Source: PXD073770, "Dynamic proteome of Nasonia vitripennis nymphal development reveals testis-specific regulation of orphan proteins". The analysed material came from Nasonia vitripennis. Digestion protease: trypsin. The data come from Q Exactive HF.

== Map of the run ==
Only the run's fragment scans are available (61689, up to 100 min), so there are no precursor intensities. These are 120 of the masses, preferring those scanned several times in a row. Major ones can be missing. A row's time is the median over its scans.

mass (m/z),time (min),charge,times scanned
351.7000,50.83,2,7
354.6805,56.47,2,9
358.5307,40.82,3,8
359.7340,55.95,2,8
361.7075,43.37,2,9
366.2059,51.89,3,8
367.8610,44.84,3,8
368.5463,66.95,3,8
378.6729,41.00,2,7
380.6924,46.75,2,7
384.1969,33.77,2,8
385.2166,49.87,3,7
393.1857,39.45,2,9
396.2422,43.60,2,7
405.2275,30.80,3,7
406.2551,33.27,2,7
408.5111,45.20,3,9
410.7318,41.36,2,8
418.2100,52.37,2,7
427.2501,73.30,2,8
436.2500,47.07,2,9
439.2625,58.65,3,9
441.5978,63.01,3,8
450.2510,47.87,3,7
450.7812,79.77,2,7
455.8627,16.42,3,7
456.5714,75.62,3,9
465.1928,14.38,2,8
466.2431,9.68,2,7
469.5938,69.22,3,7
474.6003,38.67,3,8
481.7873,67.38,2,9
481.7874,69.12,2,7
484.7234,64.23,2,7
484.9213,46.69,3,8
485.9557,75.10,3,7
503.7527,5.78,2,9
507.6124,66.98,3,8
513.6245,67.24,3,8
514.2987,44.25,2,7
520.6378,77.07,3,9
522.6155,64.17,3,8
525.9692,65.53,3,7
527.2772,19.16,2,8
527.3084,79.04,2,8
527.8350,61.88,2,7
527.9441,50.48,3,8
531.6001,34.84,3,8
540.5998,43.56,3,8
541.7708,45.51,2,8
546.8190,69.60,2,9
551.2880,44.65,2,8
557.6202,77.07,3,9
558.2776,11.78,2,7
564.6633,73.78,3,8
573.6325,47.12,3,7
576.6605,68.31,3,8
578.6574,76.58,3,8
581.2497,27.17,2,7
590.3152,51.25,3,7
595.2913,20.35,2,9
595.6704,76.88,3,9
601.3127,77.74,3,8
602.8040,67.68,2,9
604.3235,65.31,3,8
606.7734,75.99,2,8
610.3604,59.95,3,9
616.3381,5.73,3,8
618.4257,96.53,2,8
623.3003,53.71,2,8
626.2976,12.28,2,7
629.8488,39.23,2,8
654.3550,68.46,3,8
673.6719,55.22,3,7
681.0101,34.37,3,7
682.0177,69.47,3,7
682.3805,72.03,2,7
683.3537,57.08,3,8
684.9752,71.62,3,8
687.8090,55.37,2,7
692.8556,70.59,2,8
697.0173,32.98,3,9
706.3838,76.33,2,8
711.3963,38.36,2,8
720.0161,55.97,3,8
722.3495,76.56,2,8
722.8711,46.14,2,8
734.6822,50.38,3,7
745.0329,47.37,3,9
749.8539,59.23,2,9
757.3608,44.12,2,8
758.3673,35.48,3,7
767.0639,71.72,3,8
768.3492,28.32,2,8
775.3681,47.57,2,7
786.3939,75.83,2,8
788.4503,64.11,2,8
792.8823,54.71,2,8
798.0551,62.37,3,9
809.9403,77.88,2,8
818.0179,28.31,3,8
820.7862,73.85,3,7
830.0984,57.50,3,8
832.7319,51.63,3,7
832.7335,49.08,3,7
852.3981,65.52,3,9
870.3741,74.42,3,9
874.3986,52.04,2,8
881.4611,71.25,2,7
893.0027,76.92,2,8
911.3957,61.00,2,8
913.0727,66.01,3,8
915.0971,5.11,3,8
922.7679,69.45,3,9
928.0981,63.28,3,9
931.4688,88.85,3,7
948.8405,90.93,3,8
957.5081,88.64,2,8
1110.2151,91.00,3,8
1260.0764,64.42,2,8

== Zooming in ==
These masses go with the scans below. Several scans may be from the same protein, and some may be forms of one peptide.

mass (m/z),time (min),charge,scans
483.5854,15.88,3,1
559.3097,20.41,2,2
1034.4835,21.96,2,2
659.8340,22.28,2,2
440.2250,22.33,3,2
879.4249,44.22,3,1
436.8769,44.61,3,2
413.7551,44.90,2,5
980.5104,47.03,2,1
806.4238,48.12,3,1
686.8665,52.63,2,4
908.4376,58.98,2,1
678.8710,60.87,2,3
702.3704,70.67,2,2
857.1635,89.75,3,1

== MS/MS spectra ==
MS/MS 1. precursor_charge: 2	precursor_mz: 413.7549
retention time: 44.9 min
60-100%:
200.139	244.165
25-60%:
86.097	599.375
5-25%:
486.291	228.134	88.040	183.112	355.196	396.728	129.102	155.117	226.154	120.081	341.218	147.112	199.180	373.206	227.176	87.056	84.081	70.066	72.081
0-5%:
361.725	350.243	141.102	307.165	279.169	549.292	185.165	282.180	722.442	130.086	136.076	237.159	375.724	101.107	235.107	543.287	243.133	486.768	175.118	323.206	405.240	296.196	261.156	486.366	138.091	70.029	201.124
ID: NLLLEPK (99%)
From: T-complex protein 1 subunit gamma (A0A7M6UMW5)
Explained peaks:
| m/z | ion |
|---|---|
| 147.112 | y1 |
| 244.165 | y2 |
| 373.206 | y3 |
| 486.291 | y4 |
| 599.375 | y5 |
| 228.134 | b2 |
| 341.218 | b3 |
| 129.102 | y1-H2O |
| 130.086 | y1-NH3 |
| 226.154 | y2-H2O |
| 355.196 | y3-H2O |
| 323.206 | b3-H2O |
| 87.056 | a1 |
| 200.139 | a2 |
| 405.240 | parent-NH3²⁺ |
| 199.180 | internal-LL-CO |
| 227.176 | internal-LL |
| 243.133 | internal-LE |
| 70.066 | imm P |
| 84.081 | imm K-NH3 |
| 86.097 | imm L/I |
| 101.107 | imm K |

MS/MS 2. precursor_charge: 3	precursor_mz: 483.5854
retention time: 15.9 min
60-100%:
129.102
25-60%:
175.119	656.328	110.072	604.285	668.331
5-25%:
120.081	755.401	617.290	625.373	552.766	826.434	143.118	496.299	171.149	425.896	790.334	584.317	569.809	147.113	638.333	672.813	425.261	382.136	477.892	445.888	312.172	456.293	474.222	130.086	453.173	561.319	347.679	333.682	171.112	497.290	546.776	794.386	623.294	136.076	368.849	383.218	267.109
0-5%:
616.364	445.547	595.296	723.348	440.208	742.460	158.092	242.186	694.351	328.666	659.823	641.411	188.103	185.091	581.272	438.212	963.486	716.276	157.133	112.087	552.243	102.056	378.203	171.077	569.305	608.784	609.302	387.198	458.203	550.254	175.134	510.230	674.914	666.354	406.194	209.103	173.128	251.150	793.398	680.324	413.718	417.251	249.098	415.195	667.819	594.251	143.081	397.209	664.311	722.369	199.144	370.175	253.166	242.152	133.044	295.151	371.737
ID: LKDEHAVC(+57.02)ALHR (99%)
From: Inosine/uridine-preferring nucleoside hydrolase domain-containing protein (100119439, A0A7M7M6B6)
Explained peaks:
| m/z | ion |
|---|---|
| 175.119 | y1 |
| 425.261 | y3 |
| 496.299 | y4 |
| 656.328 | y5 |
| 328.666 | y5²⁺ |
| 755.401 | y6 |
| 378.203 | y6²⁺ |
| 826.434 | y7 |
| 413.718 | y7²⁺ |
| 963.486 | y8 |
| 546.776 | y9²⁺ |
| 604.285 | y10²⁺ |
| 668.331 | y11²⁺ |
| 445.888 | y11³⁺ |
| 242.186 | b2 |
| 694.351 | b6 |
| 347.679 | b6²⁺ |
| 397.209 | b7²⁺ |
| 158.092 | y1-NH3 |
| 295.151 | y2-NH3 |
| 659.823 | y11-NH3²⁺ |
| 666.354 | a6 |
| 382.136 | internal-DEH |
| 453.173 | internal-DEHA |
| 510.230 | internal-KDEH |
| 102.056 | imm E |
| 110.072 | imm H |
| 112.087 | imm R-NH3 |
| 133.044 | imm C(cam) |

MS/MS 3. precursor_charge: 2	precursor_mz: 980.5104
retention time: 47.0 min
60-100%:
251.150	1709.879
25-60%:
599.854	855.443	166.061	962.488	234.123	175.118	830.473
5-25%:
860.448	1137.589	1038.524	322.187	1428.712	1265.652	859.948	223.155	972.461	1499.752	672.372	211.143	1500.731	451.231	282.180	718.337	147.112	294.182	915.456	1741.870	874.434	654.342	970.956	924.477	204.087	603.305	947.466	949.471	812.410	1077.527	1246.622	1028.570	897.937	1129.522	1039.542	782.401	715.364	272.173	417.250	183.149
ID: IHPLAYQVQQQSATTFK (90%)
From: Casein kinase II subunit beta (100118343, A0A7M7QVA1)
Explained peaks:
| m/z | ion |
|---|---|
| 147.112 | y1 |
| 294.182 | y2 |
| 654.342 | y6 |
| 782.401 | y7 |
| 1038.524 | y9 |
| 1137.589 | y10 |
| 1265.652 | y11 |
| 1428.712 | y12 |
| 1499.752 | y13 |
| 1709.879 | y15 |
| 855.443 | y15²⁺ |
| 251.150 | b2 |
| 915.456 | y16-NH3²⁺ |
| 223.155 | a2 |
| 183.149 | internal-PL-CO |
| 211.143 | internal-PL |
| 282.180 | internal-PLA |
| 672.372 | internal-PLAYQV |

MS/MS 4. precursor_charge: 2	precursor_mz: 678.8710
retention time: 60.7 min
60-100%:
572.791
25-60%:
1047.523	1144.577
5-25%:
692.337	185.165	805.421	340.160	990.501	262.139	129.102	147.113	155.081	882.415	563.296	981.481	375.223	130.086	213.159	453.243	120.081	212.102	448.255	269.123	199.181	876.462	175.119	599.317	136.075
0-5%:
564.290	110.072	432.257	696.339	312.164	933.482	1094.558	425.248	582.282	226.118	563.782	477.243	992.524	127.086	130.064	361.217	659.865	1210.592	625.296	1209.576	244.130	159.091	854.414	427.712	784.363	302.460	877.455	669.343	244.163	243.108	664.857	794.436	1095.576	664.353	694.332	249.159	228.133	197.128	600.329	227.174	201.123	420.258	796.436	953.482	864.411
ID: LVPGGGAIEMAVSR (99%)
From: T-complex protein 1 subunit gamma (A0A7M6UMW5)
Explained peaks:
| m/z | ion |
|---|---|
| 175.119 | y1 |
| 361.217 | y3 |
| 432.257 | y4 |
| 563.296 | y5 |
| 692.337 | y6 |
| 805.421 | y7 |
| 876.462 | y8 |
| 933.482 | y9 |
| 990.501 | y10 |
| 1047.523 | y11 |
| 1144.577 | y12 |
| 572.791 | y12²⁺ |
| 213.159 | b2 |
| 794.436 | b9 |
| 1095.576 | b12 |
| 563.782 | y12-H2O²⁺ |
| 185.165 | a2 |
| 127.086 | internal-PG-CO |
| 155.081 | internal-PG |
| 197.128 | internal-VP |
| 212.102 | internal-PGG |
| 243.108 | internal-GGGA |
| 269.123 | internal-PGGG |
| 340.160 | internal-PGGGA |
| 453.243 | internal-PGGGAI |

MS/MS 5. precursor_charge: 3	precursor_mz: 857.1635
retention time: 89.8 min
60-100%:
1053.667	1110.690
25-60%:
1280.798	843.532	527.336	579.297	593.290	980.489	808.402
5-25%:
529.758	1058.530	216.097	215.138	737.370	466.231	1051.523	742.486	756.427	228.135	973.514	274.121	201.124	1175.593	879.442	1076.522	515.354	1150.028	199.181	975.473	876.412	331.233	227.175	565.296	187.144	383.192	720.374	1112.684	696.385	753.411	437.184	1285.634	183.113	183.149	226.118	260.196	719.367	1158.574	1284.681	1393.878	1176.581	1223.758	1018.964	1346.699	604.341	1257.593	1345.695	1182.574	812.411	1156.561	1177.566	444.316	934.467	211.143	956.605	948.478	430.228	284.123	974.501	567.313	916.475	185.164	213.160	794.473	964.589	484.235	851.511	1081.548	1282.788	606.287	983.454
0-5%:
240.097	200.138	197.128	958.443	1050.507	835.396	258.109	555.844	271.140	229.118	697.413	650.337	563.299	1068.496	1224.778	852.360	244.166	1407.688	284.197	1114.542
ID: ITSQYPGEVTVLGLGPLTNIALAIK with an M+1 precursor (99%)
From: Inosine/uridine-preferring nucleoside hydrolase domain-containing protein (100119439, A0A7M7M6B6)
Explained peaks:
| m/z | ion |
|---|---|
| 260.196 | y2 |
| 331.233 | y3 |
| 444.316 | y4 |
| 515.354 | y5 |
| 742.486 | y7 |
| 843.532 | y8 |
| 956.605 | y9 |
| 1053.667 | y10 |
| 527.336 | y10²⁺ |
| 1110.690 | y11 |
| 555.844 | y11²⁺ |
| 1223.758 | y12 |
| 1280.798 | y13 |
| 1393.878 | y14 |
| 215.138 | b2 |
| 430.228 | b4 |
| 593.290 | b5 |
| 876.412 | b8 |
| 975.473 | b9 |
| 1076.522 | b10 |
| 1175.593 | b11 |
| 1345.695 | b13 |
| 197.128 | b2-H2O |
| 958.443 | b9-NH3 |
| 1158.574 | b11-NH3 |
| 187.144 | a2 |
| 565.296 | a5 |
| 183.113 | internal-VT-H2O |
| 183.149 | internal-PL-CO |
| 185.164 | internal-VL-CO |
| 200.138 | internal-NI-CO |
| 201.124 | internal-VT |
| 211.143 | internal-PL |
| 213.160 | internal-VL |
| 216.097 | internal-SQ |
| 228.135 | internal-NI |
| 229.118 | internal-EV |
| 284.123 | internal-PGE |
| 284.197 | internal-LGL |
| 383.192 | internal-PGEV |
| 484.235 | internal-PGEVT |
| 1346.699 | b13+i |

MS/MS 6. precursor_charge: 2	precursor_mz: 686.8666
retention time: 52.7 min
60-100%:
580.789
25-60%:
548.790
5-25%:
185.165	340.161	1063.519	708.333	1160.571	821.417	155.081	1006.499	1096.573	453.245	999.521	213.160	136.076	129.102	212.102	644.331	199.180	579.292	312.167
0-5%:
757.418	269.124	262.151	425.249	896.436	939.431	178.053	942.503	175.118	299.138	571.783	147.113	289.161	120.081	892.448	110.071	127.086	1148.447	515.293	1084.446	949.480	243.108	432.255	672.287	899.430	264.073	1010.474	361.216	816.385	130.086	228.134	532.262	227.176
Against scan 4, this peptide measures about 15.99 Da heavier. Shared peaks include scan 4's b2, y1, y3 and y4. Shifted by that mass: that scan's y5 to 579.292, y6 to 708.333, y7 to 821.417, y8 to 892.448, y9 to 949.480.
ID: LVPGGGAIEM(+15.99)AVSR (99%)
From: T-complex protein 1 subunit gamma (A0A7M6UMW5)
Explained peaks:
| m/z | ion |
|---|---|
| 175.118 | y1 |
| 262.151 | y2 |
| 361.216 | y3 |
| 432.255 | y4 |
| 579.292 | y5 |
| 708.333 | y6 |
| 821.417 | y7 |
| 892.448 | y8 |
| 949.480 | y9 |
| 1006.499 | y10 |
| 1063.519 | y11 |
| 532.262 | y11²⁺ |
| 1160.571 | y12 |
| 580.789 | y12²⁺ |
| 213.160 | b2 |
| 515.293 | y5-CH4SO |
| 644.331 | y6-CH4SO |
| 757.418 | y7-CH4SO |
| 942.503 | y10-CH4SO |
| 999.521 | y11-CH4SO |
| 1096.573 | y12-CH4SO |
| 548.790 | y12-CH4SO²⁺ |
| 571.783 | y12-H2O²⁺ |
| 185.165 | a2 |
| 127.086 | internal-PG-CO |
| 155.081 | internal-PG |
| 212.102 | internal-PGG |
| 243.108 | internal-GGGA |
| 269.124 | internal-PGGG |
| 340.161 | internal-PGGGA |
| 453.245 | internal-PGGGAI |

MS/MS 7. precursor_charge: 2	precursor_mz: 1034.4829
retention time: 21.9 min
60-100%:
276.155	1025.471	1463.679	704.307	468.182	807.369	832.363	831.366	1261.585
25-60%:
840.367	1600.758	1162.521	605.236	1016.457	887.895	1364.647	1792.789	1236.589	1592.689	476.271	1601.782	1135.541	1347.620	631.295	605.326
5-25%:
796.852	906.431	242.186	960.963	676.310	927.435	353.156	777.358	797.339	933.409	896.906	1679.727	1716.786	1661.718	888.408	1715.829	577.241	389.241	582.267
ID: GSAHDHVQTTQVSDESLKE (99%)
From: T-complex protein 1 subunit gamma (A0A7M6UMW5)
Explained peaks:
| m/z | ion |
|---|---|
| 276.155 | y2 |
| 389.241 | y3 |
| 476.271 | y4 |
| 807.369 | y7 |
| 906.431 | y8 |
| 1135.541 | y10 |
| 1236.589 | y11 |
| 1364.647 | y12 |
| 1600.758 | y14 |
| 1715.829 | y15 |
| 353.156 | b4 |
| 468.182 | b5 |
| 605.236 | b6 |
| 704.307 | b7 |
| 832.363 | b8 |
| 933.409 | b9 |
| 1162.521 | b11 |
| 1261.585 | b12 |
| 631.295 | b12²⁺ |
| 1592.689 | b15 |
| 796.852 | b15²⁺ |
| 1679.727 | b16 |
| 840.367 | b16²⁺ |
| 1792.789 | b17 |
| 896.906 | b17²⁺ |
| 960.963 | b18²⁺ |
| 1347.620 | y12-NH3 |
| 1016.457 | b10-H2O |
| 1661.718 | b16-H2O |
| 831.366 | b16-H2O²⁺ |
| 887.895 | b17-H2O²⁺ |
| 888.408 | b17-NH3²⁺ |
| 676.310 | a7 |
| 1025.471 | parent-H2O²⁺ |
| 242.186 | internal-LK |

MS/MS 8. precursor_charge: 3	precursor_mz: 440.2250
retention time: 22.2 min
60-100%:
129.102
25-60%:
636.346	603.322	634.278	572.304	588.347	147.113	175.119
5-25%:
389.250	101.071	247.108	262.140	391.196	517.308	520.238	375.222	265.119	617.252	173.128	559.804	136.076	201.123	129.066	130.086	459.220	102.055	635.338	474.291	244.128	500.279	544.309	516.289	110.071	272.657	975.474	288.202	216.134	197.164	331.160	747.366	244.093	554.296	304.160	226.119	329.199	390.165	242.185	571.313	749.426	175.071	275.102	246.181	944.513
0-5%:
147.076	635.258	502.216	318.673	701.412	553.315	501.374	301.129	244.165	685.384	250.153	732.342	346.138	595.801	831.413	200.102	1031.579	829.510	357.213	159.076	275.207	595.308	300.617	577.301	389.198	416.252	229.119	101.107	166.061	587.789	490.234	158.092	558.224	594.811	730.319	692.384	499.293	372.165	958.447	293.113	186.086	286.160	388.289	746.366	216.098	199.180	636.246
ID: GASKDILNESER (99%)
From: T-complex protein 1 subunit gamma (A0A7M6UMW5)
Explained peaks:
| m/z | ion |
|---|---|
| 175.119 | y1 |
| 304.160 | y2 |
| 391.196 | y3 |
| 520.238 | y4 |
| 634.278 | y5 |
| 747.366 | y6 |
| 975.474 | y8 |
| 595.801 | y10²⁺ |
| 129.066 | b2 |
| 216.098 | b3 |
| 459.220 | b5 |
| 572.304 | b6 |
| 685.384 | b7 |
| 158.092 | y1-NH3 |
| 502.216 | y4-H2O |
| 617.252 | y5-NH3 |
| 958.447 | y8-NH3 |
| 554.296 | b6-H2O |
| 101.071 | a2 |
| 544.309 | a6 |
| 331.160 | internal-SKD |
| 357.213 | internal-KDI |
| 101.107 | imm K |
| 102.055 | imm E |

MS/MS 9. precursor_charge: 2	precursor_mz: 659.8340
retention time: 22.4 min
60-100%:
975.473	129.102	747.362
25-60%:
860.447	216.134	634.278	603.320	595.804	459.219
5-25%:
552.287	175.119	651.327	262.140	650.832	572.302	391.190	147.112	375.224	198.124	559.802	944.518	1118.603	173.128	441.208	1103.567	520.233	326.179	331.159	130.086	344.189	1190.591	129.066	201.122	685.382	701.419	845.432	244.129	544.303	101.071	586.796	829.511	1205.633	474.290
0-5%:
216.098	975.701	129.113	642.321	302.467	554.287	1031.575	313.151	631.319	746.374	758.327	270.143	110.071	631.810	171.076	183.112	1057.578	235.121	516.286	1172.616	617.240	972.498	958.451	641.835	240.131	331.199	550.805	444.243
The same neutral mass as scan 8, in a different charge state and at about the same time. The peaks in common include that scan's b7, y1, y3, y4, y5, y6, y8 and y10²⁺.
ID: GASKDILNESER (99%)
From: T-complex protein 1 subunit gamma (A0A7M6UMW5)
Explained peaks:
| m/z | ion |
|---|---|
| 175.119 | y1 |
| 391.190 | y3 |
| 520.233 | y4 |
| 634.278 | y5 |
| 747.362 | y6 |
| 860.447 | y7 |
| 975.473 | y8 |
| 1103.567 | y9 |
| 552.287 | y9²⁺ |
| 1190.591 | y10 |
| 595.804 | y10²⁺ |
| 631.319 | y11²⁺ |
| 129.066 | b2 |
| 216.098 | b3 |
| 344.189 | b4 |
| 459.219 | b5 |
| 572.302 | b6 |
| 685.382 | b7 |
| 958.451 | y8-NH3 |
| 586.796 | y10-H2O²⁺ |
| 326.179 | b4-H2O |
| 441.208 | b5-H2O |
| 554.287 | b6-H2O |
| 101.071 | a2 |
| 650.832 | parent-H2O²⁺ |
| 198.124 | internal-SK-H2O |
| 216.134 | internal-SK |
| 244.129 | internal-KD |
| 313.151 | internal-SKD-H2O |
| 331.159 | internal-SKD |
| 444.243 | internal-SKDI |
| 129.113 | imm R |

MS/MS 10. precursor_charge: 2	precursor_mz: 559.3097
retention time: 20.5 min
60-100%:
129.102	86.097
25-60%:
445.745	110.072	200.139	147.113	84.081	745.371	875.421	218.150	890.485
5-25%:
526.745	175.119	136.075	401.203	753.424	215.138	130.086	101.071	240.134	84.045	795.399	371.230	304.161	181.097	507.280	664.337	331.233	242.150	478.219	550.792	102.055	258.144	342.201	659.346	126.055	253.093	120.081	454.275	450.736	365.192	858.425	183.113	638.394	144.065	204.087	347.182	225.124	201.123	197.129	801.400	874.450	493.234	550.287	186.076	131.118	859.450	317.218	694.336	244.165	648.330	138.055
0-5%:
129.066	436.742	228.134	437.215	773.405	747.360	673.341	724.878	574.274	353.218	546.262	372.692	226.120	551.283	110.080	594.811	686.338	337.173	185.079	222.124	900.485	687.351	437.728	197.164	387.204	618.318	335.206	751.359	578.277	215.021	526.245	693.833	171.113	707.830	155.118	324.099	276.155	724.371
ID: NIHDALHVAK (99%)
From: T-complex protein 1 subunit gamma (A0A7M6UMW5)
Explained peaks:
| m/z | ion |
|---|---|
| 147.113 | y1 |
| 218.150 | y2 |
| 317.218 | y3 |
| 454.275 | y4 |
| 638.394 | y6 |
| 753.424 | y7 |
| 890.485 | y8 |
| 445.745 | y8²⁺ |
| 228.134 | b2 |
| 365.192 | b3 |
| 664.337 | b6 |
| 801.400 | b7 |
| 401.203 | b7²⁺ |
| 450.736 | b8²⁺ |
| 129.102 | y1-H2O |
| 130.086 | y1-NH3 |
| 201.123 | y2-NH3 |
| 436.742 | y8-H2O²⁺ |
| 347.182 | b3-H2O |
| 200.139 | a2 |
| 773.405 | a7 |
| 550.792 | parent-NH3²⁺ |
| 437.215 | internal-IHDA |
| 84.081 | imm K-NH3 |
| 86.097 | imm L/I |
| 110.072 | imm H |

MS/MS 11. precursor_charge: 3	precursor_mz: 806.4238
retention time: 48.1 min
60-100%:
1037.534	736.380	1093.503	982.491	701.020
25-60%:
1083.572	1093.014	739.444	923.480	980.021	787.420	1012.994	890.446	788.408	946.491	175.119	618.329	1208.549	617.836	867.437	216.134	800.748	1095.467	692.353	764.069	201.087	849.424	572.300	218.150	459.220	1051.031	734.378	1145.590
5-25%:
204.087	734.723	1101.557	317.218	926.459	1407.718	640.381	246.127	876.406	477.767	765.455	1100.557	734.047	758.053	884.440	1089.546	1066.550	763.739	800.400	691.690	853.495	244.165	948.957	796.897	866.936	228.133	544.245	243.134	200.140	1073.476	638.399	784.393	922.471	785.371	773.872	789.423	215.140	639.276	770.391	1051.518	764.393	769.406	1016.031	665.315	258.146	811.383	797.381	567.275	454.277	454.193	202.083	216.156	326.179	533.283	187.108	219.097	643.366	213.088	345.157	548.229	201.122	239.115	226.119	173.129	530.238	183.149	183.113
Against scan 10, the neutral mass is about 1299.64 Da heavier. Shared peaks include scan 10's y2, y3, y4 and y6. Moved by the same mass, divided by the ion's charge: that scan's b7²⁺ to 1051.031 (b19²⁺ here), b8²⁺ to 1100.557 (b20²⁺ here).
ID: GASKDILNESERNIHDALHVAK (90%)
From: T-complex protein 1 subunit gamma (A0A7M6UMW5)
Explained peaks:
| m/z | ion |
|---|---|
| 218.150 | y2 |
| 317.218 | y3 |
| 454.277 | y4 |
| 638.399 | y6 |
| 866.936 | y15²⁺ |
| 923.480 | y16²⁺ |
| 980.021 | y17²⁺ |
| 1037.534 | y18²⁺ |
| 734.723 | y19³⁺ |
| 763.739 | y20³⁺ |
| 459.220 | b5 |
| 572.300 | b6 |
| 764.393 | b14²⁺ |
| 982.491 | b18²⁺ |
| 1051.031 | b19²⁺ |
| 1100.557 | b20²⁺ |
| 200.140 | y2-H2O |
| 201.122 | y2-NH3 |
| 326.179 | b4-H2O |
| 800.748 | parent-NH3³⁺ |
| 764.069 | y20³⁺+i |

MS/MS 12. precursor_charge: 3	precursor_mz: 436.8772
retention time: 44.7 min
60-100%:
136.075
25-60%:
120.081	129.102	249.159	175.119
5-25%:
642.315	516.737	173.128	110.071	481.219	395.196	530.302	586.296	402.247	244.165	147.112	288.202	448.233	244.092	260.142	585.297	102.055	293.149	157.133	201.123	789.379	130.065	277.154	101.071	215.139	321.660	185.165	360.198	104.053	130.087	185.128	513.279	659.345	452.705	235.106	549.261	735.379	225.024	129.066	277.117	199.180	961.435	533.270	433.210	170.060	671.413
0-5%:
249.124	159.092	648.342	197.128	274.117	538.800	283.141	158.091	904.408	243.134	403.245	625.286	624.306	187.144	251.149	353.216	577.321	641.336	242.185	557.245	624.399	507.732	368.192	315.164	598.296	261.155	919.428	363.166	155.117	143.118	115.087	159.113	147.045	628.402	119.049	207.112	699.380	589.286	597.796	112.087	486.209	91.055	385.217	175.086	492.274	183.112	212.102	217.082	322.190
ID: YLAGDFGHC(+57.02)LR (99%)
From: Casein kinase II subunit beta (100118343, A0A7M7QVA1)
Explained peaks:
| m/z | ion |
|---|---|
| 175.119 | y1 |
| 288.202 | y2 |
| 448.233 | y3 |
| 585.297 | y4 |
| 293.149 | y4²⁺ |
| 642.315 | y5 |
| 321.660 | y5²⁺ |
| 789.379 | y6 |
| 395.196 | y6²⁺ |
| 904.408 | y7 |
| 452.705 | y7²⁺ |
| 961.435 | y8 |
| 481.219 | y8²⁺ |
| 516.737 | y9²⁺ |
| 277.154 | b2 |
| 158.091 | y1-NH3 |
| 625.286 | y5-NH3 |
| 507.732 | y9-H2O²⁺ |
| 249.159 | a2 |
| 101.071 | internal-AG-CO |
| 129.066 | internal-AG |
| 157.133 | internal-LA-CO |
| 185.128 | internal-LA |
| 244.092 | internal-AGD |
| 110.071 | imm H |
| 112.087 | imm R-NH3 |
| 120.081 | imm F |
| 136.075 | imm Y |
Probable second peptide in the scan: IKFEMEQNLR, charge 3, m/z 436.56; its peaks: b2 242.185, y3 402.247, y4 530.302, y5 659.345, y7 919.428

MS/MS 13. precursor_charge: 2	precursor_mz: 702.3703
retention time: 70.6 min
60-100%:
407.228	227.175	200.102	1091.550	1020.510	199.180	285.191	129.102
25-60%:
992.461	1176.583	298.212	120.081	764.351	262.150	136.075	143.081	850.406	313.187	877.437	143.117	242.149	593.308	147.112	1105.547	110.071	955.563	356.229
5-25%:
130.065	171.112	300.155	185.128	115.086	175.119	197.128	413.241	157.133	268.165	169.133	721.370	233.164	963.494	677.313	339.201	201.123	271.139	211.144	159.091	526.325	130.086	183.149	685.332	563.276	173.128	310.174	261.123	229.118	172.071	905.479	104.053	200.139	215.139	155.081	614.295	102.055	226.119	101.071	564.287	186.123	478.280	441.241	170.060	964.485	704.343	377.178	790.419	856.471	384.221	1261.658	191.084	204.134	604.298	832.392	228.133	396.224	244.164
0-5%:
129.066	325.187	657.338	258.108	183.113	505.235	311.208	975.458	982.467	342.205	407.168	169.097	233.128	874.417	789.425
ID: AAGLAGIEQWPYK (99%)
From: T-complex protein 1 subunit gamma (A0A7M6UMW5)
Explained peaks:
| m/z | ion |
|---|---|
| 147.112 | y1 |
| 310.174 | y2 |
| 407.228 | y3 |
| 593.308 | y4 |
| 721.370 | y5 |
| 850.406 | y6 |
| 963.494 | y7 |
| 1020.510 | y8 |
| 1091.550 | y9 |
| 1261.658 | y11 |
| 143.081 | b2 |
| 200.102 | b3 |
| 313.187 | b4 |
| 384.221 | b5 |
| 441.241 | b6 |
| 129.102 | y1-H2O |
| 130.086 | y1-NH3 |
| 704.343 | y5-NH3 |
| 832.392 | y6-H2O |
| 115.086 | a2 |
| 285.191 | a4 |
| 356.229 | a5 |
| 242.149 | internal-AGL |
| 300.155 | internal-GIE |
| 101.071 | imm Q |
| 102.055 | imm E |
| 136.075 | imm Y |
| 159.091 | imm W |

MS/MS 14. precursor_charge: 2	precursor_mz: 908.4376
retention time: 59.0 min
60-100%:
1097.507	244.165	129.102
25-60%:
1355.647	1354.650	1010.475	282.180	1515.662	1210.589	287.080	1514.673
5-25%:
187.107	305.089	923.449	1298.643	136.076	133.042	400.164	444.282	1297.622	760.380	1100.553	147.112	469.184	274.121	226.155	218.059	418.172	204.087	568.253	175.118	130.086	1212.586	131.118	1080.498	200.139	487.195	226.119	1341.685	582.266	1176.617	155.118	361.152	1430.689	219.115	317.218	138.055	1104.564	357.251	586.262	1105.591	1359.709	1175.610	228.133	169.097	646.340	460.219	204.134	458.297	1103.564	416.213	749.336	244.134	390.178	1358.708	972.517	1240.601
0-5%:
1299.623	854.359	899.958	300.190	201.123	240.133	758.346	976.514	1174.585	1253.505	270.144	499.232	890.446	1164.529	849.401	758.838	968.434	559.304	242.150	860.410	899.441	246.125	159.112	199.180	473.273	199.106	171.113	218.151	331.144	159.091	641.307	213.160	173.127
ID: VSIC(+57.02)GSISSYNSDSLPK with an M+2 precursor (99%)
From: Prostaglandin reductase 1 (100120078, A0A7M7QSF5)
Explained peaks:
| m/z | ion |
|---|---|
| 147.112 | y1 |
| 244.165 | y2 |
| 357.251 | y3 |
| 444.282 | y4 |
| 559.304 | y5 |
| 646.340 | y6 |
| 760.380 | y7 |
| 923.449 | y8 |
| 1010.475 | y9 |
| 1097.507 | y10 |
| 1210.589 | y11 |
| 1297.622 | y12 |
| 1354.650 | y13 |
| 1514.673 | y14 |
| 187.107 | b2 |
| 300.190 | b3 |
| 460.219 | b4 |
| 129.102 | y1-H2O |
| 130.086 | y1-NH3 |
| 226.155 | y2-H2O |
| 169.097 | b2-H2O |
| 282.180 | b3-H2O |
| 499.232 | b5-H2O |
| 586.262 | b6-H2O |
| 159.112 | a2 |
| 173.127 | internal-SI-CO |
| 201.123 | internal-SI |
| 218.059 | internal-C(+57.02)G |
| 246.125 | internal-IC(+57.02)-CO |
| 274.121 | internal-IC(+57.02) |
| 287.080 | internal-C(+57.02)GS-H2O |
| 305.089 | internal-C(+57.02)GS |
| 331.144 | internal-IC(+57.02)G |
| 361.152 | internal-SIC(+57.02) |
| 418.172 | internal-SIC(+57.02)G |
| 133.042 | imm C(cam) |
| 136.076 | imm Y |
| 1355.647 | y13+i |

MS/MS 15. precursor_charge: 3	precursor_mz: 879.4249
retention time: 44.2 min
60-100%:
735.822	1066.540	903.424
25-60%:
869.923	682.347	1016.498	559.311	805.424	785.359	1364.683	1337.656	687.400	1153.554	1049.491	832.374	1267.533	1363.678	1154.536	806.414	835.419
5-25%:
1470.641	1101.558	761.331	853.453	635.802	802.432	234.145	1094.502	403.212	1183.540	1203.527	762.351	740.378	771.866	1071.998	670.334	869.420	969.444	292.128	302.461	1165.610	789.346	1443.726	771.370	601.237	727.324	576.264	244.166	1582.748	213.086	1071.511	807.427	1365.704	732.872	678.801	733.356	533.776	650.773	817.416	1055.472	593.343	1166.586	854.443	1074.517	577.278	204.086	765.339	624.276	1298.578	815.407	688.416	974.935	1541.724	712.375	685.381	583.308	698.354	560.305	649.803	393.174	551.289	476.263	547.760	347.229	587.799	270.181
ID: VAVSHGFHGSDGFGDVYTDKPDISK with an M+1 precursor (99%)
From: Inosine/uridine-preferring nucleoside hydrolase domain-containing protein (100119439, A0A7M7M6B6)
Explained peaks:
| m/z | ion |
|---|---|
| 234.145 | y2 |
| 347.229 | y3 |
| 559.311 | y5 |
| 687.400 | y6 |
| 802.432 | y7 |
| 1066.540 | y9 |
| 533.776 | y9²⁺ |
| 1165.610 | y10 |
| 583.308 | y10²⁺ |
| 1337.656 | y12 |
| 771.370 | y14²⁺ |
| 969.444 | y18²⁺ |
| 1183.540 | y22²⁺ |
| 270.181 | b3 |
| 551.289 | b6 |
| 698.354 | b7 |
| 835.419 | b8 |
| 1094.502 | b11 |
| 547.760 | b11²⁺ |
| 576.264 | b12²⁺ |
| 1298.578 | b13 |
| 649.803 | b13²⁺ |
| 1470.641 | b15 |
| 735.822 | b15²⁺ |
| 785.359 | b16²⁺ |
| 974.935 | b19²⁺ |
| 476.263 | b5-H2O |
| 817.416 | b8-H2O |
| 807.427 | a8 |
| 771.866 | y14²⁺+i |

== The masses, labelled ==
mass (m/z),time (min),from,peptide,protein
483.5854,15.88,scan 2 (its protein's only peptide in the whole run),LKDEHAVC(+57.02)ALHR,Inosine/uridine-preferring nucleoside hydrolase domain-containing protein (A0A7M7M6B6) (rests on one peptide)
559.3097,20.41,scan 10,NIHDALHVAK,T-complex protein 1 subunit gamma (A0A7M6UMW5)
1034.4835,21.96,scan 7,GSAHDHVQTTQVSDESLKE,T-complex protein 1 subunit gamma (A0A7M6UMW5)
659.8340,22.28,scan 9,GASKDILNESER,T-complex protein 1 subunit gamma (A0A7M6UMW5)
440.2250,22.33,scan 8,GASKDILNESER,T-complex protein 1 subunit gamma (A0A7M6UMW5)
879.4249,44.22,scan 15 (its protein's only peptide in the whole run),VAVSHGFHGSDGFGDVYTDKPDISK with an M+1 precursor,Inosine/uridine-preferring nucleoside hydrolase domain-containing protein (A0A7M7M6B6) (rests on one peptide)
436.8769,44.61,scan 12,YLAGDFGHC(+57.02)LR,Casein kinase II subunit beta (A0A7M7QVA1)
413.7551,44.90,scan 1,NLLLEPK,T-complex protein 1 subunit gamma (A0A7M6UMW5)
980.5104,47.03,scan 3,IHPLAYQVQQQSATTFK,Casein kinase II subunit beta (A0A7M7QVA1)
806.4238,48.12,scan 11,GASKDILNESERNIHDALHVAK,T-complex protein 1 subunit gamma (A0A7M6UMW5)
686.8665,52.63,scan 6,LVPGGGAIEM(+15.99)AVSR,T-complex protein 1 subunit gamma (A0A7M6UMW5)
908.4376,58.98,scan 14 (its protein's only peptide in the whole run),VSIC(+57.02)GSISSYNSDSLPK with an M+2 precursor,Prostaglandin reductase 1 (A0A7M7QSF5) (rests on one peptide)
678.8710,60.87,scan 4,LVPGGGAIEMAVSR,T-complex protein 1 subunit gamma (A0A7M6UMW5)
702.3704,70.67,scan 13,AAGLAGIEQWPYK,T-complex protein 1 subunit gamma (A0A7M6UMW5)
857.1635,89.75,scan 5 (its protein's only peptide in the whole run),ITSQYPGEVTVLGLGPLTNIALAIK with an M+1 precursor,Inosine/uridine-preferring nucleoside hydrolase domain-containing protein (A0A7M7M6B6) (rests on one peptide)

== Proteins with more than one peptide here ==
- Scans 1, 4, 6, 7, 8, 9, 10, 11 and 13: 7 peptides of T-complex protein 1 subunit gamma (A0A7M6UMW5). These scans cover residues 381-423, 429-441 and 532-550 of its 550 residues.
- Scans 2, 5 and 15: 3 peptides of Inosine/uridine-preferring nucleoside hydrolase domain-containing protein (100119439, A0A7M7M6B6). These scans cover residues 83-144 of its 326 residues.
- Scans 3 and 12: 2 peptides of Casein kinase II subunit beta (100118343, A0A7M7QVA1). These scans cover residues 246-256 and 337-353 of its 366 residues.